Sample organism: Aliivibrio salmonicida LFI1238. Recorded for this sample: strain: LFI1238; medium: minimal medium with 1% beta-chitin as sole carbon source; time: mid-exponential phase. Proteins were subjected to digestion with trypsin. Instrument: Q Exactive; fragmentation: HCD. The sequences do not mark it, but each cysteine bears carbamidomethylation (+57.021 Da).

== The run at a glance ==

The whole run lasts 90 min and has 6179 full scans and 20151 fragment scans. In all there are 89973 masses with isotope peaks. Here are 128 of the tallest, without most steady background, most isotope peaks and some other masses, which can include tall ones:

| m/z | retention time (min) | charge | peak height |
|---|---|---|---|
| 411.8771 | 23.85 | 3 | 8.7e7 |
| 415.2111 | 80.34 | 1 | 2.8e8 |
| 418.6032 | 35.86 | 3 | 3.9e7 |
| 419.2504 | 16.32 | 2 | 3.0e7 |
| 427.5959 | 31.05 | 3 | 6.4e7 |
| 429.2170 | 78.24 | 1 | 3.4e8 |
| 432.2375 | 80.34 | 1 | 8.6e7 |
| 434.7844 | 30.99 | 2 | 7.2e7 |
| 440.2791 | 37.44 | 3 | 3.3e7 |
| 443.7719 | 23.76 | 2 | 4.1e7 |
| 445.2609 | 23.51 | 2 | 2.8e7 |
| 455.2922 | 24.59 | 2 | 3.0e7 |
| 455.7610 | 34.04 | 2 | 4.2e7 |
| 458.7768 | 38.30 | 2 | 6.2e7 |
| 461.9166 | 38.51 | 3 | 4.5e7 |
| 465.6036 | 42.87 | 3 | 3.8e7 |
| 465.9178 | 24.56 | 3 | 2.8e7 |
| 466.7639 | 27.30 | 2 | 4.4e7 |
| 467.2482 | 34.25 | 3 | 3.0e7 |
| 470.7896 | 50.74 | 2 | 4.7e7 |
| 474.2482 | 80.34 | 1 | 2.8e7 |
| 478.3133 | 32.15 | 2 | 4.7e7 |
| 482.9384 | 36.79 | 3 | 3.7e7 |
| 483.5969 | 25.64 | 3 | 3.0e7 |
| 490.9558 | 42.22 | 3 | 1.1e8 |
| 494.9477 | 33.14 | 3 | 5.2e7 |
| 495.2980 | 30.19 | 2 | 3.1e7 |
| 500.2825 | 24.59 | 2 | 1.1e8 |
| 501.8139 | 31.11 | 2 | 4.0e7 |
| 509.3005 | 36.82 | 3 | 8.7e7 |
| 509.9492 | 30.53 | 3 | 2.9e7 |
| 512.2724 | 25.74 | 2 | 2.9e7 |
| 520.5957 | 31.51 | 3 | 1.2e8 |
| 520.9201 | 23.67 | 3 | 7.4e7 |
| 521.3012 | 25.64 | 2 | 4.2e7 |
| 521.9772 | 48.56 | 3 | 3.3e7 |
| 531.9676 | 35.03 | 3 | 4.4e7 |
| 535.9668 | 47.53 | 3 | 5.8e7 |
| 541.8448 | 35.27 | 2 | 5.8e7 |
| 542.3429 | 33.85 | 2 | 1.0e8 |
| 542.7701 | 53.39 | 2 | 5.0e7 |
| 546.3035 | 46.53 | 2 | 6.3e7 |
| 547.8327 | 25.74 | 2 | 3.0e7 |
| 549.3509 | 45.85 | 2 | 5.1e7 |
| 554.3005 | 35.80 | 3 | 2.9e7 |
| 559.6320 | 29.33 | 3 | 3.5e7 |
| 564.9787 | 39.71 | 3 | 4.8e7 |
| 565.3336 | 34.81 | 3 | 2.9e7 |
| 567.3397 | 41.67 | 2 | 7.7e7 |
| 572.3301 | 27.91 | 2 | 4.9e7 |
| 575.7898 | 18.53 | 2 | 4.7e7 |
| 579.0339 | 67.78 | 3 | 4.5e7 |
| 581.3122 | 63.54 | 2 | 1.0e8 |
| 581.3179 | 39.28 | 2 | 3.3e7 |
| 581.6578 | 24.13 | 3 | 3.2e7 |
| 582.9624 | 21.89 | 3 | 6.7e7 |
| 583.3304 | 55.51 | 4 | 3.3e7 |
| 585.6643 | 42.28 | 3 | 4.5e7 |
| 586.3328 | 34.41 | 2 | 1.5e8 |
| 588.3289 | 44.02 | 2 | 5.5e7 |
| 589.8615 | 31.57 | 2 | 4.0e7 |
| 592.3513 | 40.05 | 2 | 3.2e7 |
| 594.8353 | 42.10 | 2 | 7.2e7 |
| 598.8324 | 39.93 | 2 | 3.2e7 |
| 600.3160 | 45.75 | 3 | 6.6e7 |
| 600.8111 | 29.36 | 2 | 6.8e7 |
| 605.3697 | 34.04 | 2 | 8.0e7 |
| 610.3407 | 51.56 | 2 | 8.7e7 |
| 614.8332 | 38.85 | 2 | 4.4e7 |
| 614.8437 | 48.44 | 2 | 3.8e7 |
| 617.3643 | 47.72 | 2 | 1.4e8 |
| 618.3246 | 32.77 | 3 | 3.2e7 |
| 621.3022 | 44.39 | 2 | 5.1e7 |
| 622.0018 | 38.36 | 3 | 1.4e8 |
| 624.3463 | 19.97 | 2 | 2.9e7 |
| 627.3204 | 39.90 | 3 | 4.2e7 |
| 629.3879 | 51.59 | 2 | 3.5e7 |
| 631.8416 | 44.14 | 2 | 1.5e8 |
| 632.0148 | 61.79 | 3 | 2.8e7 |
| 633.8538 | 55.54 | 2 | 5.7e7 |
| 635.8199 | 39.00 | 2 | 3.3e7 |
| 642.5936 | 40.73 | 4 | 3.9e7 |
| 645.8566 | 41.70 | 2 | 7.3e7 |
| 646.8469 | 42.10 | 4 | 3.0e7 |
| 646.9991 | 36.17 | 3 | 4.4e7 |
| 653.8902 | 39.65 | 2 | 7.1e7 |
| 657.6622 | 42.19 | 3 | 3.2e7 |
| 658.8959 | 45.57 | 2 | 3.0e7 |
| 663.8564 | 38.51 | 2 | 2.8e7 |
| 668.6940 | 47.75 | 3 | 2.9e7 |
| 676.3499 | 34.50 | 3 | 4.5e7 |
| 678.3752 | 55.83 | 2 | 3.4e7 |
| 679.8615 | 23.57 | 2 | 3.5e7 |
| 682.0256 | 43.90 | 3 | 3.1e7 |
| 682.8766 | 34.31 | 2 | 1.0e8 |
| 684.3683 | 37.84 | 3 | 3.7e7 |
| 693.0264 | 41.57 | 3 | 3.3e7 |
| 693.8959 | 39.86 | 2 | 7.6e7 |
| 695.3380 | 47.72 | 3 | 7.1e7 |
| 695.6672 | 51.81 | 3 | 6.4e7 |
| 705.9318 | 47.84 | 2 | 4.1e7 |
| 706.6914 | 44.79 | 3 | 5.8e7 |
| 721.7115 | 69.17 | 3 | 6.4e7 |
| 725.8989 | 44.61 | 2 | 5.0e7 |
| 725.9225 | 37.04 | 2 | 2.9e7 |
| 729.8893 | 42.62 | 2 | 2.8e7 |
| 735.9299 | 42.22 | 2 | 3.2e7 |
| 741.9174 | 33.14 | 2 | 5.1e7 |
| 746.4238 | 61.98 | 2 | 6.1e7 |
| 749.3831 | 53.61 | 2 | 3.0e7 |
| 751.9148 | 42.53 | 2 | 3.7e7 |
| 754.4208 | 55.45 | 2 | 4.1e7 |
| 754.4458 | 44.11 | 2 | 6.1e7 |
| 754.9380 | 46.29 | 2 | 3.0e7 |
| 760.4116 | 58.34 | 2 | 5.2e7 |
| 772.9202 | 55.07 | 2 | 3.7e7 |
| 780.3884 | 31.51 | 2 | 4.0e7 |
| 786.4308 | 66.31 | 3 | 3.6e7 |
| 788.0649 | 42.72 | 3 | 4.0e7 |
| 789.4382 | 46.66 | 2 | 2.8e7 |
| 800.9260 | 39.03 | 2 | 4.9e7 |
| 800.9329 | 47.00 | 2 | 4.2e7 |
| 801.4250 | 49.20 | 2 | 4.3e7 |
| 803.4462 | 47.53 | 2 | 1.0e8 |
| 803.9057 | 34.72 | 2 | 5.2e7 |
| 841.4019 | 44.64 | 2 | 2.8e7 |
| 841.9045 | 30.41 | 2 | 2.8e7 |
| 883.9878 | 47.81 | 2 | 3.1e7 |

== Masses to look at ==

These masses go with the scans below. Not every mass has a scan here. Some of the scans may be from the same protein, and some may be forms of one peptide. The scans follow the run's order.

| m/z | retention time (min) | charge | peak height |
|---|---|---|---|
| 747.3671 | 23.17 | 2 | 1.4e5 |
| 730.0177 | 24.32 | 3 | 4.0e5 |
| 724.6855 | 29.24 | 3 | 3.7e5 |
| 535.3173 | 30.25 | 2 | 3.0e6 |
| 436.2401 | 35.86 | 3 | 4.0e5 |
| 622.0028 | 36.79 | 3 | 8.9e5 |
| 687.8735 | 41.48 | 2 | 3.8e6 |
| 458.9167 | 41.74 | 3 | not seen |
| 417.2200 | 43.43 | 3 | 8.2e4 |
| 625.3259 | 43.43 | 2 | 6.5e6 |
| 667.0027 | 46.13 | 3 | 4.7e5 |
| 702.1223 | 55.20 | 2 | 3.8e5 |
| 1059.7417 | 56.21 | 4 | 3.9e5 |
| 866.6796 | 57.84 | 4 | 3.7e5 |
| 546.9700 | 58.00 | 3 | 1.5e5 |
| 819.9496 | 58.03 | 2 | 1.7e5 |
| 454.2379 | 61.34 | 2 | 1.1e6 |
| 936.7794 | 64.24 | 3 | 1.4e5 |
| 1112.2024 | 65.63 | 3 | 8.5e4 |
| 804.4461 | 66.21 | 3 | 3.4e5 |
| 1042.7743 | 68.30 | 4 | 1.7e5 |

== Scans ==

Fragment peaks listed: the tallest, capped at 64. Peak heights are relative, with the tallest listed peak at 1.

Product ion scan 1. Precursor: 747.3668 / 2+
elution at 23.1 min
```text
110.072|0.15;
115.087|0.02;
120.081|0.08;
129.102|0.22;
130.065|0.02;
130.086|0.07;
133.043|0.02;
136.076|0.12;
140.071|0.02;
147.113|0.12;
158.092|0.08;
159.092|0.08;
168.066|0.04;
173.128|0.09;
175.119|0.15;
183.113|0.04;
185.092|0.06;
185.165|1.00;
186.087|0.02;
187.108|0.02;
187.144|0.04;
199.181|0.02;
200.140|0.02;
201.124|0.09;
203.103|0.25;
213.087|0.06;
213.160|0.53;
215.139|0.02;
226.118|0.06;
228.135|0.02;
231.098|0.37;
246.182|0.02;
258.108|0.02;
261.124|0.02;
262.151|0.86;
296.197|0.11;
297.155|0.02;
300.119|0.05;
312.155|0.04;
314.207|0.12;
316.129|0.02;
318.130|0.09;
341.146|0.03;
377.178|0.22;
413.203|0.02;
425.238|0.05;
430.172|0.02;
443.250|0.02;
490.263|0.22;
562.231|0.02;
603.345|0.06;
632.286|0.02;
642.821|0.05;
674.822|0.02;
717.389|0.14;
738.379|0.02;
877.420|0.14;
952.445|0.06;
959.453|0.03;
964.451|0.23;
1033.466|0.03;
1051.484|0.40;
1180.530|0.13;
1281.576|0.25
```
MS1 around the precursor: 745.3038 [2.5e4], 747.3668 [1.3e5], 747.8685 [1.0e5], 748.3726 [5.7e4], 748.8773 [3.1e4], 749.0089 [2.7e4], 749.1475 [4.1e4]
Top candidate: LVTESSCNIIDSR, probability 99%
Protein: Glycine cleavage system transcriptional repressor (gcvR, B6EJT3)
Explained peaks: a(2) 185.165, y(2) 262.151, b(2) 213.160, y(9) 1051.484, internal TE 231.098, y(11) 1281.576, internal TE-CO 203.103, y(8) 964.451, y(3) 377.178, y(4) 490.263, y(1) 175.119, y(7) 877.420, y(6) 717.389, y(10) 1180.530, b(3) 314.207, b(3)-H2O 296.197, internal VT 201.124, internal VT-CO 173.128, internal TES 318.130, y(1)-NH3 158.092, internal TE-H2O 213.087, y(5) 603.345, internal TES-H2O 300.119, b(4)-H2O 425.238, internal VT-H2O 183.113, y(9)-H2O 1033.466, internal NI 228.135, internal NI-CO 200.140, y(11)-H2O++ 632.286, b(4) 443.250, Imm-C(cam) 133.043

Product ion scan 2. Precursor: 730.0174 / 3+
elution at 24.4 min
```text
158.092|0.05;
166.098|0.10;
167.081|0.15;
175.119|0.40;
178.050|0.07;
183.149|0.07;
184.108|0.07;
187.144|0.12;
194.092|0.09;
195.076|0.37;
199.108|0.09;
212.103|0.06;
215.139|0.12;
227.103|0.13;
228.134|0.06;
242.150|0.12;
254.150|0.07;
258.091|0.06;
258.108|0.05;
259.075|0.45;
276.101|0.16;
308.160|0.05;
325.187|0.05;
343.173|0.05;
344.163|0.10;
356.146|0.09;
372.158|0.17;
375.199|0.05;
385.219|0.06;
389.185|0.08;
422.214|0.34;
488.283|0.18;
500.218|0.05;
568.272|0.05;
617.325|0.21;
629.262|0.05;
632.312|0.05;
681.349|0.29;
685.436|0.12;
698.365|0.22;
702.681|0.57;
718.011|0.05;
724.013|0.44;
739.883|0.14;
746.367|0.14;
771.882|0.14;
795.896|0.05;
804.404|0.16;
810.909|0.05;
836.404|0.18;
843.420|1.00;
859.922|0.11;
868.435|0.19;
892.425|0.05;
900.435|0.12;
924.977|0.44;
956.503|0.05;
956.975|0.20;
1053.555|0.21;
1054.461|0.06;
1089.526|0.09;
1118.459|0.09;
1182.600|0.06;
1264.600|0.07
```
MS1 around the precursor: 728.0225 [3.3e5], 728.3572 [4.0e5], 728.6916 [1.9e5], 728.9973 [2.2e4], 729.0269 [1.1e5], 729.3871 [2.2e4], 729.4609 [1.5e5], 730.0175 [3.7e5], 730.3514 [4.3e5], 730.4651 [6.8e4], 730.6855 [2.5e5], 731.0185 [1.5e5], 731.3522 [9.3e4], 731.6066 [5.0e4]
Top candidate: QM[Oxidation]LQEM[Oxidation]GREPLPEELAER, probability 99%
Protein: RNA polymerase sigma factor RpoD (rpoD, B6EM18)
Explained peaks: y(7) 843.420, b(2)-NH3 259.075, precursor-H2O+++ 724.013, y(16)-CH4SO++ 924.977, y(1) 175.119, y(7)++ 422.214, y(12)++ 698.365, y(5) 617.325, y(9) 1053.555, y(16)++ 956.975, y(15)-CH4SO++ 868.435, y(14)++ 836.404, y(4) 488.283, b(3)-NH3 372.158, y(14)-CH4SO++ 804.404, b(2) 276.101, y(13)++ 771.882, y(6) 746.367, y(13)-CH4SO++ 739.883, internal EP 227.103, internal LQ 242.150, y(15)++ 900.435, b(9)-NH3 1118.459, internal EP-CO 199.108, internal PEE 356.146, b(3) 389.185, b(2)-H2O 258.091, y(10) 1182.600, b(2)-CH4SO 212.103, y(3) 375.199, y(1)-NH3 158.092, b(4)-NH3 500.218, y(8) 956.503, b(5)-NH3 629.262, internal QE 258.108, b(3)-CH4SO 325.187, internal GRE 343.173

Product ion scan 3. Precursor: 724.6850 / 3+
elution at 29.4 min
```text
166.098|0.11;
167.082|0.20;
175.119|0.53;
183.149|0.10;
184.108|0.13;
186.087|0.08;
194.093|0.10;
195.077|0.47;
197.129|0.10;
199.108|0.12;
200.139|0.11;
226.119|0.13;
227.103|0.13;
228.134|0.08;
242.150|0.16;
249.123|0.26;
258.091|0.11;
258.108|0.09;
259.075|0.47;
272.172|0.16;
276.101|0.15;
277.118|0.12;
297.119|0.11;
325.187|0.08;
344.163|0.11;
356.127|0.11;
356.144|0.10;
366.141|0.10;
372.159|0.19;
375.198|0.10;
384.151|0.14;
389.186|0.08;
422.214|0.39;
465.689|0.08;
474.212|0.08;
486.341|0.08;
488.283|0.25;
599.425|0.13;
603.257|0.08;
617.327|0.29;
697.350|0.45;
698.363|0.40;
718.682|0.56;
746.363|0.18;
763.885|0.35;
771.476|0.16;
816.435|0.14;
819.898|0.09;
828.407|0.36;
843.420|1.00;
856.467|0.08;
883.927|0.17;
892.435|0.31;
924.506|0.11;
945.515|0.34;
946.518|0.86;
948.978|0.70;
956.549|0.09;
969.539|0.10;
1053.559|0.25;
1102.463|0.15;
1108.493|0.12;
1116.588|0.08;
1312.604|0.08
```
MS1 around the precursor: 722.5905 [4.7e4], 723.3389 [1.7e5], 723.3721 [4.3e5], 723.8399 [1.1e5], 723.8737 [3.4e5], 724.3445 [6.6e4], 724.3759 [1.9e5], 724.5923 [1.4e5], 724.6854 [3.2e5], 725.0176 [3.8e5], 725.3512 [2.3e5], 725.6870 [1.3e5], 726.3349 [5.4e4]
Against scan 2, this peptide measures about 16.00 Da lighter. The peaks in common include scan 2's y(3), y(4), y(5), y(6), y(7), y(7)++, y(9) and y(12)++. Shifted by that mass, divided by the ion's charge: that scan's y(13)++ to 763.885, y(14)++ to 828.407, y(15)++ to 892.435, y(16)++ to 948.978.
Top candidate: QM[Oxidation]LQEMGREPLPEELAER, probability 99%
Protein: RNA polymerase sigma factor RpoD (rpoD, B6EM18)
Explained peaks: y(7) 843.420, y(16)++ 948.978, precursor-H2O+++ 718.682, y(1) 175.119, b(2)-NH3 259.075, y(12)++ 698.363, y(7)++ 422.214, y(14)++ 828.407, y(13)++ 763.885, y(15)++ 892.435, y(5) 617.327, y(9) 1053.559, y(4) 488.283, b(3)-NH3 372.159, y(6) 746.363, y(15)-NH3++ 883.927, internal LQ 242.150, b(2) 276.101, b(9)-NH3 1102.463, internal EP 227.103, internal EP-CO 199.108, b(2)-H2O 258.091, y(3) 375.198, internal PEE 356.144, internal QE 258.108, y(14)-NH3++ 819.898, b(3) 389.186, b(11)-NH3 1312.604, b(3)-CH4SO 325.187, internal EMGR 474.212

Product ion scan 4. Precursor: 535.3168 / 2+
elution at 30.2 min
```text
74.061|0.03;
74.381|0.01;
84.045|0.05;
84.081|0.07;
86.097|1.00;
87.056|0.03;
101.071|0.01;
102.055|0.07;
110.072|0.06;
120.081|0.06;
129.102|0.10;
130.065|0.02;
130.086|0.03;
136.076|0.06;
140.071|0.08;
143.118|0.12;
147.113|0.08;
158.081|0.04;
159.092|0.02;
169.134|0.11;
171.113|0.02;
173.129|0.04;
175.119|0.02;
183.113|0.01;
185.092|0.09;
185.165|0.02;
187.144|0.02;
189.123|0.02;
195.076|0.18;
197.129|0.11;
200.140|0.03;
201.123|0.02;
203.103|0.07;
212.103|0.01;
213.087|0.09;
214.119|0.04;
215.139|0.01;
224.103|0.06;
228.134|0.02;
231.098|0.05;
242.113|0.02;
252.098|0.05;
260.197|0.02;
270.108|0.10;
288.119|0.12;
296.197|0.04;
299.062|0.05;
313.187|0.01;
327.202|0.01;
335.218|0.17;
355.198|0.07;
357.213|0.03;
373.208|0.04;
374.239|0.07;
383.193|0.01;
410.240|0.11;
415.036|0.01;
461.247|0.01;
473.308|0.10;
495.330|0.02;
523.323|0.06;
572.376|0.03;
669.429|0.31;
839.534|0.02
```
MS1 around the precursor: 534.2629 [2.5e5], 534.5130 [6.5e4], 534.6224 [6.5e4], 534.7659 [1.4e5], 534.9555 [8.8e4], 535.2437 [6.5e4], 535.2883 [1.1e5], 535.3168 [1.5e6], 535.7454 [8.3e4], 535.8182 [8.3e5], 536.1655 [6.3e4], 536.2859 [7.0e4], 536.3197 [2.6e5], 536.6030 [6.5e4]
Top candidate: ETGLPVVNIK, probability 99%
Protein: RNA polymerase sigma factor RpoD (rpoD, B6EM18)
Explained peaks: Imm-L/I 86.097, y(6) 669.429, y(6)++ 335.218, internal GL-CO 143.118, b(3) 288.119, internal PV-CO 169.134, internal PVVN 410.240, internal PV 197.129, y(1)-H2O 129.102, b(3)-H2O 270.108, y(4) 473.308, b(2)-H2O 213.087, y(1) 147.113, y(3) 374.239, a(2) 203.103, Imm-K-NH3 84.081, a(1) 102.055, internal PVVNI 523.323, Imm-E-H2O 84.045, b(2) 231.098, internal PVV 296.197, internal VN 214.119, Imm-T 74.061, y(1)-NH3 130.086, y(5) 572.376, y(3)-NH3 357.213, internal NI-CO 200.140, Imm-N 87.056, y(2) 260.197, internal GL 171.113, y(8) 839.534, internal NI 228.134, b(4)-H2O 383.193, internal VNI 327.202, internal VVN 313.187

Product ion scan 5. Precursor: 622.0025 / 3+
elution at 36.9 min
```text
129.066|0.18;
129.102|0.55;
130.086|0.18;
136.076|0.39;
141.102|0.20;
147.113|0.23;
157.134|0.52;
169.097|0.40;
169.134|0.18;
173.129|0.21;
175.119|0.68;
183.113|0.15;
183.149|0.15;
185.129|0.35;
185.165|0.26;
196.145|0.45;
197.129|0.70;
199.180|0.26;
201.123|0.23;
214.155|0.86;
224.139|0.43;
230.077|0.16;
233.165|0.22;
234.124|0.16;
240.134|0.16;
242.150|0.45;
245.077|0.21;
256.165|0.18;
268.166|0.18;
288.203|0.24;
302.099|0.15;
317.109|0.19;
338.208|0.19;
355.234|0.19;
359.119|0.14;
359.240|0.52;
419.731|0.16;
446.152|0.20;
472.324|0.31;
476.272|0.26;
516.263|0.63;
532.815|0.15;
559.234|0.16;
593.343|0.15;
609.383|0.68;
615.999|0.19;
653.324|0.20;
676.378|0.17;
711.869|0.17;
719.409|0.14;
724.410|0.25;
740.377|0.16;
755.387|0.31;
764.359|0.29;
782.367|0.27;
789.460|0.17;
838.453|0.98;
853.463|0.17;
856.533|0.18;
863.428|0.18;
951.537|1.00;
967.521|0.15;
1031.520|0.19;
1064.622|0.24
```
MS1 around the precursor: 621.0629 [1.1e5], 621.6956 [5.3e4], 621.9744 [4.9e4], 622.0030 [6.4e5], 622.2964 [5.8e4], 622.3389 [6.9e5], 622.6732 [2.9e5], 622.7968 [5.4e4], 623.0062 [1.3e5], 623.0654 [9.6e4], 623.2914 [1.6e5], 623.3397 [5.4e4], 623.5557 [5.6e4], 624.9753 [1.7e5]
Top candidate: QLLSGGDEIINDHIALR, probability 99%
Protein: 2-oxoadipate dioxygenase/decarboxylase (VSAL_I2736, B6EML6)
Explained peaks: y(8) 951.537, y(7) 838.453, a(2) 214.155, y(1) 175.119, y(5) 609.383, internal IA-CO 157.134, y(3) 359.240, b(2) 242.150, b(2)-H2O 224.139, internal IA 185.129, y(4) 472.324, y(14)++ 755.387, b(8)-H2O 782.367, y(8)++ 476.272, y(6) 724.410, y(2) 288.203, y(9) 1064.622, internal LS 201.123, internal DE 245.077, internal LS-CO 173.129, b(7)-H2O 653.324, b(3) 355.234, internal SGGD 317.109, b(3)-NH3 338.208, precursor-H2O+++ 615.999, y(13)++ 711.869, internal ND 230.077, y(7)++ 419.731, internal GDE 302.099, y(9)++ 532.815, internal LS-H2O 183.113, internal GGDE 359.119

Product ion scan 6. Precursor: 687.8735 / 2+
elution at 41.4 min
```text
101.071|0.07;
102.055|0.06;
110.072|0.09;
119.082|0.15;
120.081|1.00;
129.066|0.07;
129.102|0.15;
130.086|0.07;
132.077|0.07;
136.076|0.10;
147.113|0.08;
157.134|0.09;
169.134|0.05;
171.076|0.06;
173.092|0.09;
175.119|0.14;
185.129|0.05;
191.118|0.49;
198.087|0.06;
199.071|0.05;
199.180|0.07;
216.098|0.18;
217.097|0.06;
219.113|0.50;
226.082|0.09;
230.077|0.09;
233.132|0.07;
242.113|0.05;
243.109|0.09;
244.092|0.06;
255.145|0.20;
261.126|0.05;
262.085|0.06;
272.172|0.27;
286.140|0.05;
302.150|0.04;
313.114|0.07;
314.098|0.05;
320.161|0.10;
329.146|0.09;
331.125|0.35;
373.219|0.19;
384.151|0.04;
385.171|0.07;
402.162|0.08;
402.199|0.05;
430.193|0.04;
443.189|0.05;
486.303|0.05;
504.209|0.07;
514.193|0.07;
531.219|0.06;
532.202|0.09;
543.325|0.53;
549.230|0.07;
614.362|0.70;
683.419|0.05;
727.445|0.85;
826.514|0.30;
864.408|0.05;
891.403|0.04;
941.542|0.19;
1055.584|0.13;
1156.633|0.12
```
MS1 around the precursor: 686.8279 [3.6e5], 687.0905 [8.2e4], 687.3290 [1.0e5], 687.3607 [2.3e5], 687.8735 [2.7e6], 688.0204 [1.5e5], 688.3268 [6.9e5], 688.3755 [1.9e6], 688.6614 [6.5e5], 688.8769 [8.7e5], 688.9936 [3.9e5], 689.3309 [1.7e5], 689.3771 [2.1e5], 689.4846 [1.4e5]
Top candidate: FATNDVLAGLTPR, probability 99%
Protein: RNA polymerase sigma factor RpoD (rpoD, B6EM18)
Explained peaks: Imm-F 120.081, y(7) 727.445, y(6) 614.362, y(5) 543.325, b(2) 219.113, a(2) 191.118, internal TND 331.125, y(8) 826.514, y(2) 272.172, y(2)-NH3 255.145, y(3) 373.219, y(9) 941.542, internal TN 216.098, y(1) 175.119, y(10) 1055.584, y(11) 1156.633, b(3) 320.161, internal AT 173.092, internal LA-CO 157.134, internal NDV 329.146, b(5)-NH3 532.202, internal ND 230.077, internal ATND 402.162, internal AG 129.066, internal TND-H2O 313.114, internal AG-CO 101.071, b(5) 549.230, b(5)-H2O 531.219, internal TN-H2O 198.087, internal LA 185.129, y(4) 486.303, internal TNDV 430.193, b(3)-H2O 302.150

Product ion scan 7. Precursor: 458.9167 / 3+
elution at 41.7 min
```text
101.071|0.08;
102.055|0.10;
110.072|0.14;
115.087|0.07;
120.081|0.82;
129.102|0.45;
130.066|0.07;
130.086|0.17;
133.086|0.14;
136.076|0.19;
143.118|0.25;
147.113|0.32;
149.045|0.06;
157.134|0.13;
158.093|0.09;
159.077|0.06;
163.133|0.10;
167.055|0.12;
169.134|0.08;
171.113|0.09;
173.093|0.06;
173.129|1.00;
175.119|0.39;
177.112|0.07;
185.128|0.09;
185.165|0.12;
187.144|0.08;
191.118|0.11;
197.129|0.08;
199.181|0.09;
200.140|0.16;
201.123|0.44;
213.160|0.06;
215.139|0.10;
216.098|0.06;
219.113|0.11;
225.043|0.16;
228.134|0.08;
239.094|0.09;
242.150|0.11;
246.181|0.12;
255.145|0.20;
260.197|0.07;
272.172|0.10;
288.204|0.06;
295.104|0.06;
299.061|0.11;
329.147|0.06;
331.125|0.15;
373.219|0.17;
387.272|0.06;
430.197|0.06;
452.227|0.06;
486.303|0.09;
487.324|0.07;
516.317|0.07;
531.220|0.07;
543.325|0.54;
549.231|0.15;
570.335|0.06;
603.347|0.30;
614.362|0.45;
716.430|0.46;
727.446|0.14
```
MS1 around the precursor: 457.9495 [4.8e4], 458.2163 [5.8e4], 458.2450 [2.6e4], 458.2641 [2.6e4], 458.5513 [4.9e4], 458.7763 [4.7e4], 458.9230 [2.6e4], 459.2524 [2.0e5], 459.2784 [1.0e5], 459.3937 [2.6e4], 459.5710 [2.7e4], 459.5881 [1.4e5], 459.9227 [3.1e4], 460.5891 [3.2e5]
Same neutral mass as scan 6, at another charge and at about the same time. The peaks in common include scan 6's b(5), y(1), y(2), y(3), y(4), y(5), y(6) and y(7).
Top candidate: FATNDVLAGLTPR, probability 99%
Protein: RNA polymerase sigma factor RpoD (rpoD, B6EM18)
Explained peaks: Imm-F 120.081, y(5) 543.325, y(6) 614.362, y(1) 175.119, y(2)-NH3 255.145, y(3) 373.219, b(5) 549.231, internal TND 331.125, y(7) 727.446, internal LAG 242.150, b(2) 219.113, a(2) 191.118, y(2) 272.172, y(1)-NH3 158.093, y(4) 486.303, b(5)-H2O 531.220, internal TNDV 430.197, internal NDV 329.147

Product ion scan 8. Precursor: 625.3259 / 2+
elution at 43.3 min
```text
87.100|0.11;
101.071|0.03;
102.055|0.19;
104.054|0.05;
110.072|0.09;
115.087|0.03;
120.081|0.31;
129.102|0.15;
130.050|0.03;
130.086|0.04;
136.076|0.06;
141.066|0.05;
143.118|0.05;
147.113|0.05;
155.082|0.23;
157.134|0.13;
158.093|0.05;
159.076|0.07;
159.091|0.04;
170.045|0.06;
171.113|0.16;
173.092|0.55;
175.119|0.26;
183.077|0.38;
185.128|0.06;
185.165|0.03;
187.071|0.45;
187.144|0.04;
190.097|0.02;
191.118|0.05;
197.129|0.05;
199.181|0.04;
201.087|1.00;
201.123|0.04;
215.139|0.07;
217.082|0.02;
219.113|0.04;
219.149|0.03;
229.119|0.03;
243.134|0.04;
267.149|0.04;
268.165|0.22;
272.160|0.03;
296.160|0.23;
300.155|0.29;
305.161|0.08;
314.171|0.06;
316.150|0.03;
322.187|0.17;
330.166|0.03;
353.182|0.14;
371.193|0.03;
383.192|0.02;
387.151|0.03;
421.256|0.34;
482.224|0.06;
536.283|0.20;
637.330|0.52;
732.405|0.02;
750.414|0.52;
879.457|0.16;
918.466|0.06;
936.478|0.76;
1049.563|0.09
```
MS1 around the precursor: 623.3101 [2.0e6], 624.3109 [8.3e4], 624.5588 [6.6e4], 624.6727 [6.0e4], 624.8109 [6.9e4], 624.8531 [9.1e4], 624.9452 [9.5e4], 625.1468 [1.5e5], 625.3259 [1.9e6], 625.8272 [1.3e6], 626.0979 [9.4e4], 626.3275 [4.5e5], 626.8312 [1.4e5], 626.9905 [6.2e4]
Top candidate: EAIGELTDVFR, probability 99%
Protein: RNA polymerase sigma factor RpoD (rpoD, B6EM18)
Explained peaks: b(2) 201.087, y(8) 936.478, a(2) 173.092, y(6) 750.414, y(5) 637.330, internal GE 187.071, b(2)-H2O 183.077, y(3) 421.256, Imm-F 120.081, internal IGE 300.155, y(1) 175.119, b(3)-H2O 296.160, y(4) 536.283, a(1) 102.055, y(2) 322.187, internal IG 171.113, y(7) 879.457, b(4)-H2O 353.182, internal AI-CO 157.134, y(9) 1049.563, y(2)-NH3 305.161, internal GE-CO 159.076, internal LT 215.139, b(3) 314.171, internal AI 185.128, y(8)-H2O 918.466, b(5)-H2O 482.224, internal IG-CO 143.118, y(1)-NH3 158.093, internal LT-H2O 197.129, internal EL 243.134, internal LT-CO 187.144, b(4) 371.193, internal LTD 330.166, internal TDV 316.150, internal TD 217.082, y(6)-H2O 732.405

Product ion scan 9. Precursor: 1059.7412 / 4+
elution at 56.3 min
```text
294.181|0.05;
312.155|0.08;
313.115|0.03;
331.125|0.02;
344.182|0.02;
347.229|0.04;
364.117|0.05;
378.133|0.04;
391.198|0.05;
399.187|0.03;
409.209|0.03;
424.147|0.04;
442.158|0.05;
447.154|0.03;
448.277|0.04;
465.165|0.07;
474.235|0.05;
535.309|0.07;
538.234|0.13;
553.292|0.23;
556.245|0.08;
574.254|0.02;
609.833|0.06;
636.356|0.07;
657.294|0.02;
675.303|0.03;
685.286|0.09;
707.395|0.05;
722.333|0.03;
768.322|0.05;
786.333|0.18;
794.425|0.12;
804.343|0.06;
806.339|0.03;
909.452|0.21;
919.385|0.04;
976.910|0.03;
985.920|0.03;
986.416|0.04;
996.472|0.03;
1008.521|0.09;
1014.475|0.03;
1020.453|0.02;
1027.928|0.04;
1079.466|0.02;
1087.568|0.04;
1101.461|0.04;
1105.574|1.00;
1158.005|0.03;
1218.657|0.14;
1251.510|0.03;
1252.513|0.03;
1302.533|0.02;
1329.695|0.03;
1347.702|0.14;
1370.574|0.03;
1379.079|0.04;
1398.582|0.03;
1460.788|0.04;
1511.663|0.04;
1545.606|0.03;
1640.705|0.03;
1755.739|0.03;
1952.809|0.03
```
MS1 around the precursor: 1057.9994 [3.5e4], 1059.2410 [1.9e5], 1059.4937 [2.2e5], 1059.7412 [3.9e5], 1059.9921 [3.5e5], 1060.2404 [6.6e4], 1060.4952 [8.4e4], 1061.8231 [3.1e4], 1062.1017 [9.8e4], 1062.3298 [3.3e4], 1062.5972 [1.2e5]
Top candidate: EPISM[Oxidation]ETPIGDDEDSHLGDFIEDNTLELPVDSATSTSLK via the M+2 peak, probability 80% / EPISM[Oxidation]ETPIGDDEDSHLGDFIEDN[Deamidated]TLELPVDSATSTSLK via the M+1 peak, probability 15%
Protein: RNA polymerase sigma factor RpoD (rpoD, B6EM18)
Explained peaks under the best match: y(11) 1105.574, y(11)++ 553.292, y(9) 909.452, b(7)-H2O 786.333, y(13) 1347.702, y(12) 1218.657, y(8) 794.425, y(10) 1008.521, b(6)-H2O 685.286, internal PVD 312.155, b(5)-H2O 556.245, y(6) 636.356, internal SM[Oxidation]ET 465.165, y(5) 535.309, b(7) 804.343, y(12)++ 609.833, internal SM[Oxidation]E 364.117, y(7) 707.395, y(11)-H2O 1087.568, y(3) 347.229, b(25)-NH3++ 1379.079, y(14) 1460.788, b(20)++ 1101.461, b(19)++ 1027.928, internal M[Oxidation]ET 378.133, y(4) 448.277, b(4)-H2O 409.209, b(9)-H2O 996.472, internal DNT-H2O 313.115, b(21)++ 1158.005, y(13)-H2O 1329.695, internal PISM[Oxidation]ET 675.303, internal PVDS 399.187, b(9) 1014.475, internal DNT 331.125, b(5) 574.254, internal TLE 344.182

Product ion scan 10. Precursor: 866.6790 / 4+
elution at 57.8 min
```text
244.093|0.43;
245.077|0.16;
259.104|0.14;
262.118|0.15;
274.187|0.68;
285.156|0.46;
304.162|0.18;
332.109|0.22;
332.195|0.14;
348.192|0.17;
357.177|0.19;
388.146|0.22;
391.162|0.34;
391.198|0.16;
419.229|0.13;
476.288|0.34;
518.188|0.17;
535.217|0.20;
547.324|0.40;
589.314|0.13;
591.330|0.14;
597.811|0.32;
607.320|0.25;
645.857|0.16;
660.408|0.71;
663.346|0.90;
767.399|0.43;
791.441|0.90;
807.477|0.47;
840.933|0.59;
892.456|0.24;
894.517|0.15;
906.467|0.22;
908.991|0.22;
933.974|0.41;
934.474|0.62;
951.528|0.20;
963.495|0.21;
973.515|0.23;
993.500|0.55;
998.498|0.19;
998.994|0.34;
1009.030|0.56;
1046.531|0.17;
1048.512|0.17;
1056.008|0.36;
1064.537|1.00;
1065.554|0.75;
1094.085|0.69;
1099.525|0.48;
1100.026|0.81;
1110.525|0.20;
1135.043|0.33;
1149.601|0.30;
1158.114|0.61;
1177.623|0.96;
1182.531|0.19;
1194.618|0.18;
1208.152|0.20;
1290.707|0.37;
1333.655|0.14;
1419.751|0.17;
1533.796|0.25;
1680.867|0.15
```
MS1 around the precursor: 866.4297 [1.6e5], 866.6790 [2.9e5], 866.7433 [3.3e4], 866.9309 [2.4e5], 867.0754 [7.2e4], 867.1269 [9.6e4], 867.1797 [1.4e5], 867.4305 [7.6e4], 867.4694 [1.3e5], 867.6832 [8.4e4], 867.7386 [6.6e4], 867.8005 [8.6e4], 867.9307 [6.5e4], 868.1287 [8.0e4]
Top candidate: KSFIALFSGNEASDEWFNEILASDKPYVER via the M+1 peak, probability 99%
Protein: RNA polymerase sigma factor RpoD (rpoD, B6EM18)
Explained peaks: y(9) 1064.537, y(10) 1177.623, y(5) 663.346, y(6) 791.441, y(18)++ 13C 1100.026, b(6) 660.408, y(15)++ 13C 934.474, y(14)++ 840.933, y(8) 993.500, y(18)++ 1099.525, b(7) 807.477, y(13)++ 767.399, internal NE 244.093, y(15)++ 933.974, b(5) 547.324, y(11) 1290.707, y(17)++ 1056.008, b(4) 476.288, internal FNE 391.162, y(16)++ 13C 998.994, y(19)++ 1135.043, b(11)++ 597.811, y(13) 1533.796, internal SDE 332.109, y(7) 906.467, internal SGNE 388.146, b(9) 951.528, internal NEI 357.177, y(16)++ 998.498, y(2) 304.162, b(11) 1194.618, internal SFI 348.192, y(12) 1419.751, internal SDEW 518.188, y(9)-H2O 1046.531, internal DE 245.077, y(11)++ 645.857, y(14) 1680.867, b(8) 894.517, internal FN 262.118, internal FIA 332.195, internal SGN 259.104, y(10)++ 589.314, internal SFIA 419.229

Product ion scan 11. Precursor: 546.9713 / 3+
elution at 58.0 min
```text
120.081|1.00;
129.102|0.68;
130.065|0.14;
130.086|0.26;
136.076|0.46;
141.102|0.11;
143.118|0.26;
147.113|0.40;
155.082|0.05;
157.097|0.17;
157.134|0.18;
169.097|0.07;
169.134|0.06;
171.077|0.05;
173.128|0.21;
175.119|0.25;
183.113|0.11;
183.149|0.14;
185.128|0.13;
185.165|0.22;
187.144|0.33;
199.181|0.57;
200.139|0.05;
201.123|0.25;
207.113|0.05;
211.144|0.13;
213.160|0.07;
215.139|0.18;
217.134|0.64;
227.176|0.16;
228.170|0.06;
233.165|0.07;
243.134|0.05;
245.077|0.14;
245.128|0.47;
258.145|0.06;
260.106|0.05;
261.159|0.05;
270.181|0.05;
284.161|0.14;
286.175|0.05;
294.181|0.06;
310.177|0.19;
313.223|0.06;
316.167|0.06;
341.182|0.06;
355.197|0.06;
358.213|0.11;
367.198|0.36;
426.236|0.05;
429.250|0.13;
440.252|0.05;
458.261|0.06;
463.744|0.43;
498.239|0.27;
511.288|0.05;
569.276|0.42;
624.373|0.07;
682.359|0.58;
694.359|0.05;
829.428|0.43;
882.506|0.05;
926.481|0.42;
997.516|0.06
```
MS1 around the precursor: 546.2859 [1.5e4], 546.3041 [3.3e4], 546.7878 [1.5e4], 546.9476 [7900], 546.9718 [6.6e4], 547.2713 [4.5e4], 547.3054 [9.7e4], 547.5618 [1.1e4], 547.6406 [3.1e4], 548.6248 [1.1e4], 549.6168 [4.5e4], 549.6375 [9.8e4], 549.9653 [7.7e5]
Top candidate: VGLSTLAAPFLAMGYK, probability 99%
Protein: 2-oxoadipate dioxygenase/decarboxylase (VSAL_I2736, B6EML6)
Explained peaks: Imm-F 120.081, a(2) 129.102, internal PF-CO 217.134, y(6) 682.359, internal PF 245.128, Imm-Y 136.076, y(7) 829.428, y(8)++ 463.744, y(5) 569.276, y(8) 926.481, y(1) 147.113, y(3) 367.198, internal TL-CO 187.144, y(4) 498.239, y(1)-NH3 130.086, internal LS 201.123, internal LS-CO 173.128, y(2) 310.177, internal LA-CO 157.134, internal TL 215.139, b(2) 157.097, internal APFL 429.250, internal LA 185.128, internal PFL 358.213, internal AP-CO 141.102, internal LS-H2O 183.113, internal FL-CO 233.165, internal AP 169.097, b(7)-H2O 624.373, internal GLS 258.145, internal APF 316.167, y(9) 997.516, b(5) 458.261, internal AMG 260.106, b(3) 270.181, b(5)-H2O 440.252, internal TLA 286.175, internal FL 261.159

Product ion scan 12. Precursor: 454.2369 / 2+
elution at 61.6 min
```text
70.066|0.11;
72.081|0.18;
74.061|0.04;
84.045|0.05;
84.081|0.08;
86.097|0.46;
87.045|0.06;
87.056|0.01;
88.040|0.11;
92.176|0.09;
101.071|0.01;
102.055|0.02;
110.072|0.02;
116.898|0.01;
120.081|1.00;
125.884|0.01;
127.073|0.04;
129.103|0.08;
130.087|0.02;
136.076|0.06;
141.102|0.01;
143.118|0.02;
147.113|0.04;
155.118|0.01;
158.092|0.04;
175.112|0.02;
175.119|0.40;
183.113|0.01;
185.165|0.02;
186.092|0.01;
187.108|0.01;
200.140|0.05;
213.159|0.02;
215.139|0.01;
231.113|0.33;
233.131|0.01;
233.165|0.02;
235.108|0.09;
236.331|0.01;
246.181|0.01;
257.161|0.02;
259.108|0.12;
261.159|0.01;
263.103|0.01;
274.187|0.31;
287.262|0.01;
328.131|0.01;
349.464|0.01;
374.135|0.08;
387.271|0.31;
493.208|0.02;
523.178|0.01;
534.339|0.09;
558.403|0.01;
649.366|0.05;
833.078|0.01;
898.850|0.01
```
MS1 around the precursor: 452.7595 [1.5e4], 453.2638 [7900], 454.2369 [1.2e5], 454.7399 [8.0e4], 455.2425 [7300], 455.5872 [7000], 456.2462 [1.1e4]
Top candidate: [Gln->pyro-Glu]-QFDFLVR, probability 99%
Protein: RNA polymerase sigma factor RpoD (rpoD, B6EM18)
Explained peaks: Imm-F 120.081, Imm-L/I 86.097, y(1) 175.119, a(2) 231.113, y(3) 387.271, y(2) 274.187, Imm-V 72.081, b(2) 259.108, Imm-D 88.040, internal FD-CO 235.108, y(4) 534.339, b(3) 374.135, y(5) 649.366, a(1) 84.045, y(1)-NH3 158.092, y(2)-NH3 257.161, internal LV-CO 185.165, internal LV 213.159, internal FL-CO 233.165, internal FL 261.159, Imm-Q 101.071, internal FD 263.103

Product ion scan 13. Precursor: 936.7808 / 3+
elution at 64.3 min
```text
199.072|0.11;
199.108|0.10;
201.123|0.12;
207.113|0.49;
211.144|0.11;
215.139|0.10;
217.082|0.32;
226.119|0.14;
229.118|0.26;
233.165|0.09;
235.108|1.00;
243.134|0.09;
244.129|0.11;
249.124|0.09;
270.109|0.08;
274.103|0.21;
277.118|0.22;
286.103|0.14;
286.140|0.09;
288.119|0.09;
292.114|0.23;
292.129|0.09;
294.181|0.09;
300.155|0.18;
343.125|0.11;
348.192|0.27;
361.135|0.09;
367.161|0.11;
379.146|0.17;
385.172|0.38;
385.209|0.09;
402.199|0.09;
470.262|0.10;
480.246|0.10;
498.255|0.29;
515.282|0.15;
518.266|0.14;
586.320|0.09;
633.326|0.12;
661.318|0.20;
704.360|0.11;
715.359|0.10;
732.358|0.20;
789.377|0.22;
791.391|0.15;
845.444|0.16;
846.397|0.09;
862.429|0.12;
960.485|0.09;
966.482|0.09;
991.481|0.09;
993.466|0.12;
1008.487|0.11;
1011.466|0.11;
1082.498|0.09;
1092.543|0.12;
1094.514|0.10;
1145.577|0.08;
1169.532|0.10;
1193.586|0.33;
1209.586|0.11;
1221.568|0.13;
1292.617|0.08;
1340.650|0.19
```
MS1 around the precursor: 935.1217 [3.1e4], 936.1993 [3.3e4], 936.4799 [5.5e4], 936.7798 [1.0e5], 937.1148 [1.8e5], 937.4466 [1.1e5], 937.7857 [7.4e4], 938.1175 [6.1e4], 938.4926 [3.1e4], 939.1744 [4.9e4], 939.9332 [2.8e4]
Top candidate: YALPTGELYQGFVEASADKIFESTDG, probability 90%
Protein: 2-oxoadipate dioxygenase/decarboxylase (VSAL_I2736, B6EML6)
Explained peaks: b(2) 235.108, a(2) 207.113, internal PTGE 385.172, b(11) 1193.586, internal PTGEL 498.255, b(3) 348.192, y(3) 292.114, y(3)-H2O 274.103, b(7) 732.358, internal PTGELY 661.318, b(12) 1340.650, internal GEL 300.155, y(4) 379.146, b(8) 845.444, a(7) 704.360, y(9) 1011.466, y(20)-H2O++ 1094.514, y(11) 1169.532, y(10) 1082.498, y(4)-H2O 361.135, internal TGE 288.119, internal SADK 402.199, internal TGE-H2O 270.109

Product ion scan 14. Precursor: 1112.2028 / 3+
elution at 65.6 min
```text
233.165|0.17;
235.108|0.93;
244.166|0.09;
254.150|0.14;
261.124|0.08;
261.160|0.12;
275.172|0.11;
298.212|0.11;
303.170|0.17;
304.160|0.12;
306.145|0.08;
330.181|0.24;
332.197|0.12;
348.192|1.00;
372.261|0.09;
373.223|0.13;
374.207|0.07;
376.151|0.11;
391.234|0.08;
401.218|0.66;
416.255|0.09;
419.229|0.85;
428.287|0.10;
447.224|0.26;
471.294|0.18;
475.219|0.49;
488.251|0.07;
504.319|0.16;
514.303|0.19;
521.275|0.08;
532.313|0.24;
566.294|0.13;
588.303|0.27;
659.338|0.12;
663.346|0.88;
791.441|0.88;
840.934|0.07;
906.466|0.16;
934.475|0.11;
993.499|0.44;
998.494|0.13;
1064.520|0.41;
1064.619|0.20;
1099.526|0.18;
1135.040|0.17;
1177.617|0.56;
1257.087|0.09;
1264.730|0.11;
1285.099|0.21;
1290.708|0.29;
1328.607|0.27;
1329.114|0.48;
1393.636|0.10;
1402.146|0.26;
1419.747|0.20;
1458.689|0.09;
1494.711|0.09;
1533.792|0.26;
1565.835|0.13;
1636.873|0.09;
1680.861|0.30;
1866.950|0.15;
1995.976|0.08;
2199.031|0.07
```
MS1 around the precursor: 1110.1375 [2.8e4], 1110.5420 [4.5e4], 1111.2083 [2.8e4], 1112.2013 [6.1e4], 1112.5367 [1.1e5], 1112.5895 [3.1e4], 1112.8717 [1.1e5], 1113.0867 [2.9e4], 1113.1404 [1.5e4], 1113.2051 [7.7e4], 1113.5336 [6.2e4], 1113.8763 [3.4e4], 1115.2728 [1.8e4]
Top candidate: SFIALFSGNEASDEWFNEILASDKPYVER, probability 99%
Protein: RNA polymerase sigma factor RpoD (rpoD, B6EM18)
Explained peaks: b(3) 348.192, b(2) 235.108, y(5) 663.346, y(6) 791.441, b(4) 419.229, b(4)-H2O 401.218, y(10) 1177.617, y(23)++ 13C 1329.114, y(8) 993.499, y(14) 1680.861, y(11) 1290.708, y(23)++ 1328.607, y(13) 1533.792, y(24)++ 1402.146, b(3)-H2O 330.181, b(5) 532.313, y(22)++ 1285.099, y(12) 1419.747, b(5)-H2O 514.303, y(18)++ 1099.526, y(19)++ 1135.040, internal FI-CO 233.165, y(7) 906.466, a(5) 504.319, y(15) 1866.950, y(16)++ 998.494, y(4) 566.294, internal FI 261.160, y(2) 304.160, internal FIA 332.197, internal IAL 298.212, y(24)-NH3++ 1393.636, y(25)++ 1458.689, y(16) 1995.976, a(4) 391.234, internal PY 261.124, y(8)-H2O++ 488.251, y(14)++ 840.934

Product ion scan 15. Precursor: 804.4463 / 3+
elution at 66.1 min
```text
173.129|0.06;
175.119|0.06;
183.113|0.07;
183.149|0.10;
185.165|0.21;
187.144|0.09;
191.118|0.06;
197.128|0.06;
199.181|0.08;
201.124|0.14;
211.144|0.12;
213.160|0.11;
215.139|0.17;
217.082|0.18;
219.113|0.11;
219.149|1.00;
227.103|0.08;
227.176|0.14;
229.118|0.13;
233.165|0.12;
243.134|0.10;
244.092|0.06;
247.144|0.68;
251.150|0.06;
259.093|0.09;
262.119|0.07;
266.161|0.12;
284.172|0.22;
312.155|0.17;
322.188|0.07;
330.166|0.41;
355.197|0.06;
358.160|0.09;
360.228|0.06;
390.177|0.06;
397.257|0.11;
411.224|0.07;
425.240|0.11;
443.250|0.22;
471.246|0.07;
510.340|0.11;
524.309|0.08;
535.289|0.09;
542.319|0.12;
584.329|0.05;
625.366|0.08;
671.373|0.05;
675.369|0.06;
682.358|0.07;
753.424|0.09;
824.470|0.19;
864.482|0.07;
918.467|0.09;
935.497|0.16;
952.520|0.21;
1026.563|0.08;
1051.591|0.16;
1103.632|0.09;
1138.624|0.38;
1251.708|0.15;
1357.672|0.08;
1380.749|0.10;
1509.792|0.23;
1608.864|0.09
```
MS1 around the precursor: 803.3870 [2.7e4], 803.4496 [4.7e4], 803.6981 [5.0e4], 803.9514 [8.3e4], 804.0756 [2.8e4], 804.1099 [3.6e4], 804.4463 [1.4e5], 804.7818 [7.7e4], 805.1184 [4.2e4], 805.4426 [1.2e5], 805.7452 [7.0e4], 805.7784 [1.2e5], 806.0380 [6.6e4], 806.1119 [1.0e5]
Top candidate: VFISELLVEELSVQAQDIIHK via the M+1 peak, probability 99%
Protein: 2-oxoadipate dioxygenase/decarboxylase (VSAL_I2736, B6EML6)
Explained peaks: a(2) 219.149, b(2) 247.144, internal ISE 330.166, y(10) 1138.624, y(13) 1509.792, y(2) 284.172, internal ISEL 443.250, y(8) 952.520, internal LV-CO 185.165, y(7) 824.470, internal SE 217.082, internal ISE-H2O 312.155, internal EL-CO 215.139, y(8)-NH3 935.497, y(9) 1051.591, y(11) 1251.708, internal IS 201.124, internal LL 227.176, internal VE 229.118, y(2)-H2O 266.161, internal LV 213.160, y(4) 510.340, y(3) 397.257, y(12) 1380.749, internal EL 243.134, y(6) 753.424, y(14) 1608.864, internal EE 259.093, internal VEE 358.160, y(5) 625.366, internal LL-CO 199.181, y(12)-NH3++ 682.358, internal LVEE 471.246, internal IS-H2O 183.113, b(3) 360.228, internal IH 251.150, internal QD 244.092, internal IS-CO 173.129, b(6)-H2O 671.373

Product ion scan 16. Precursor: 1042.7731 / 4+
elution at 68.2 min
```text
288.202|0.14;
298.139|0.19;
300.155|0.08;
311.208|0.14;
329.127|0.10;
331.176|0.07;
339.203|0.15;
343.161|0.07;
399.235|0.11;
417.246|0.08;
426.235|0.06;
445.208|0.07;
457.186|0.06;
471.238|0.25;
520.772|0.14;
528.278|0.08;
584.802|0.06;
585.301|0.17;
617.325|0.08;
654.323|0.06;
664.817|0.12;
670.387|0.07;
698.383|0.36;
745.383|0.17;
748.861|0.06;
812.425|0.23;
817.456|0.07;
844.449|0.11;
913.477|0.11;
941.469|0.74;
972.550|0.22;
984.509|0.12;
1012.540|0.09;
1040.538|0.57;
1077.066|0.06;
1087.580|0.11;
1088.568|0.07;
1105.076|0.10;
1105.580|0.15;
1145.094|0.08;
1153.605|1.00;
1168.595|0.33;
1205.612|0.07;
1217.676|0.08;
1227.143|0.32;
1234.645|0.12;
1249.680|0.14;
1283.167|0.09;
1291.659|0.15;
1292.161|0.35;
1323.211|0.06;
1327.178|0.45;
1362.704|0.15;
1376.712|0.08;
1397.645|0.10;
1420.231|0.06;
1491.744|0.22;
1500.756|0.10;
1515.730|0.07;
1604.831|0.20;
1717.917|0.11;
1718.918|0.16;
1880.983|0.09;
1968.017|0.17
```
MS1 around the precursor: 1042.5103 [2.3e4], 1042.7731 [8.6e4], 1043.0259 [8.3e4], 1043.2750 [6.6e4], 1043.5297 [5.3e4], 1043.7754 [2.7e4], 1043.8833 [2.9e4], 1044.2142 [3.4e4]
Top candidate: RIEEGINEVQCSVAEFPGAISYLLEQFDKVQAEEIR via the M+1 peak, probability 99%
Protein: RNA polymerase sigma factor RpoD (rpoD, B6EM18)
Explained peaks: y(20)++ 1153.605, b(8) 941.469, b(9) 1040.538, y(23)++ 1327.178, b(6) 698.383, y(22)++ 13C 1292.161, b(10) 1168.595, y(21)++ 1227.143, b(8)++ 471.238, b(7) 812.425, y(12) 1491.744, y(8) 972.550, y(13) 1604.831, b(5) 585.301, y(16) 1968.017, y(6) 745.383, y(14) 13C 1718.918, internal PGAI 339.203, y(22)++ 1291.659, y(19)++ 13C 1105.580, y(11) 1362.704, y(2) 288.202, b(9)++ 520.772, y(16)++ 984.509, b(11)++ 664.817, y(10) 1234.645, y(14) 1717.917, b(3) 399.235, y(7) 844.449, a(8) 913.477, y(9) 1087.580, b(12)-H2O 1397.645, y(19)++ 1105.076, y(15) 1880.983, a(9) 1012.540, y(5) 617.325, b(4) 528.278, y(3) 417.246, y(20)-NH3++ 1145.094, y(24)++ 1376.712, internal EGI 300.155, a(6) 670.387, internal AEFP 445.208, internal NEV 343.161, b(13)-H2O++ 748.861, y(25)++ 1420.231, internal PGAIS 426.235, b(10)++ 584.802

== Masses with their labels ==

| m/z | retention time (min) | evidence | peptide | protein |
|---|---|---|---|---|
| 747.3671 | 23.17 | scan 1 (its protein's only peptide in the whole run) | LVTESSCNIIDSR | gcvR (rests on one peptide) |
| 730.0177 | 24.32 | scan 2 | QM[Oxidation]LQEM[Oxidation]GREPLPEELAER | rpoD |
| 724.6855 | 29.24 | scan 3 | QM[Oxidation]LQEMGREPLPEELAER | rpoD |
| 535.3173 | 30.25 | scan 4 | ETGLPVVNIK | rpoD |
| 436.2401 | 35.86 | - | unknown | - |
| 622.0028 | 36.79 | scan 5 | QLLSGGDEIINDHIALR | 2-oxoadipate dioxygenase/decarboxylase (B6EML6) |
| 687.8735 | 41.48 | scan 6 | FATNDVLAGLTPR | rpoD |
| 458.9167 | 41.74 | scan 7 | FATNDVLAGLTPR | rpoD |
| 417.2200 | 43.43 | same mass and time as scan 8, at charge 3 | EAIGELTDVFR | rpoD |
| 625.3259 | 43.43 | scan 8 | EAIGELTDVFR | rpoD |
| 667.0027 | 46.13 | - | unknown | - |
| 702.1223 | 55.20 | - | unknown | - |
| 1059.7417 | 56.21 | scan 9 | EPISM[Oxidation]ETPIGDDEDSHLGDFIEDNTLELPVDSATSTSLK via the M+2 peak (uncertain) | rpoD |
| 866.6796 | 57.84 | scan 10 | KSFIALFSGNEASDEWFNEILASDKPYVER via the M+1 peak | rpoD |
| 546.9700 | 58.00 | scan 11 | VGLSTLAAPFLAMGYK | 2-oxoadipate dioxygenase/decarboxylase (B6EML6) |
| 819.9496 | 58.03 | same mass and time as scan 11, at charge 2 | VGLSTLAAPFLAMGYK | 2-oxoadipate dioxygenase/decarboxylase (B6EML6) |
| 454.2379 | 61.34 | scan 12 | [Gln->pyro-Glu]-QFDFLVR | rpoD |
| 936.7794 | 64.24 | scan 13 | YALPTGELYQGFVEASADKIFESTDG | 2-oxoadipate dioxygenase/decarboxylase (B6EML6) |
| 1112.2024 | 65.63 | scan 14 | SFIALFSGNEASDEWFNEILASDKPYVER | rpoD |
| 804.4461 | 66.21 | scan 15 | VFISELLVEELSVQAQDIIHK via the M+1 peak | 2-oxoadipate dioxygenase/decarboxylase (B6EML6) |
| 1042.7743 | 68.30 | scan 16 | RIEEGINEVQCSVAEFPGAISYLLEQFDKVQAEEIR via the M+1 peak | rpoD |

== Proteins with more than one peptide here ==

- Scans 2, 3, 4, 6, 7, 8, 9, 10, 12, 14 and 16: 9 peptides of RNA polymerase sigma factor RpoD (rpoD, B6EM18). These scans cover residues 124-159, 244-254, 262-268, 297-326, 347-356, 466-483 and 500-551 of its 610 residues.
- Scans 5, 11, 13 and 15: 4 peptides of 2-oxoadipate dioxygenase/decarboxylase (VSAL_I2736, B6EML6). These scans cover residues 28-44, 51-66, 93-113 and 239-264 of its 264 residues.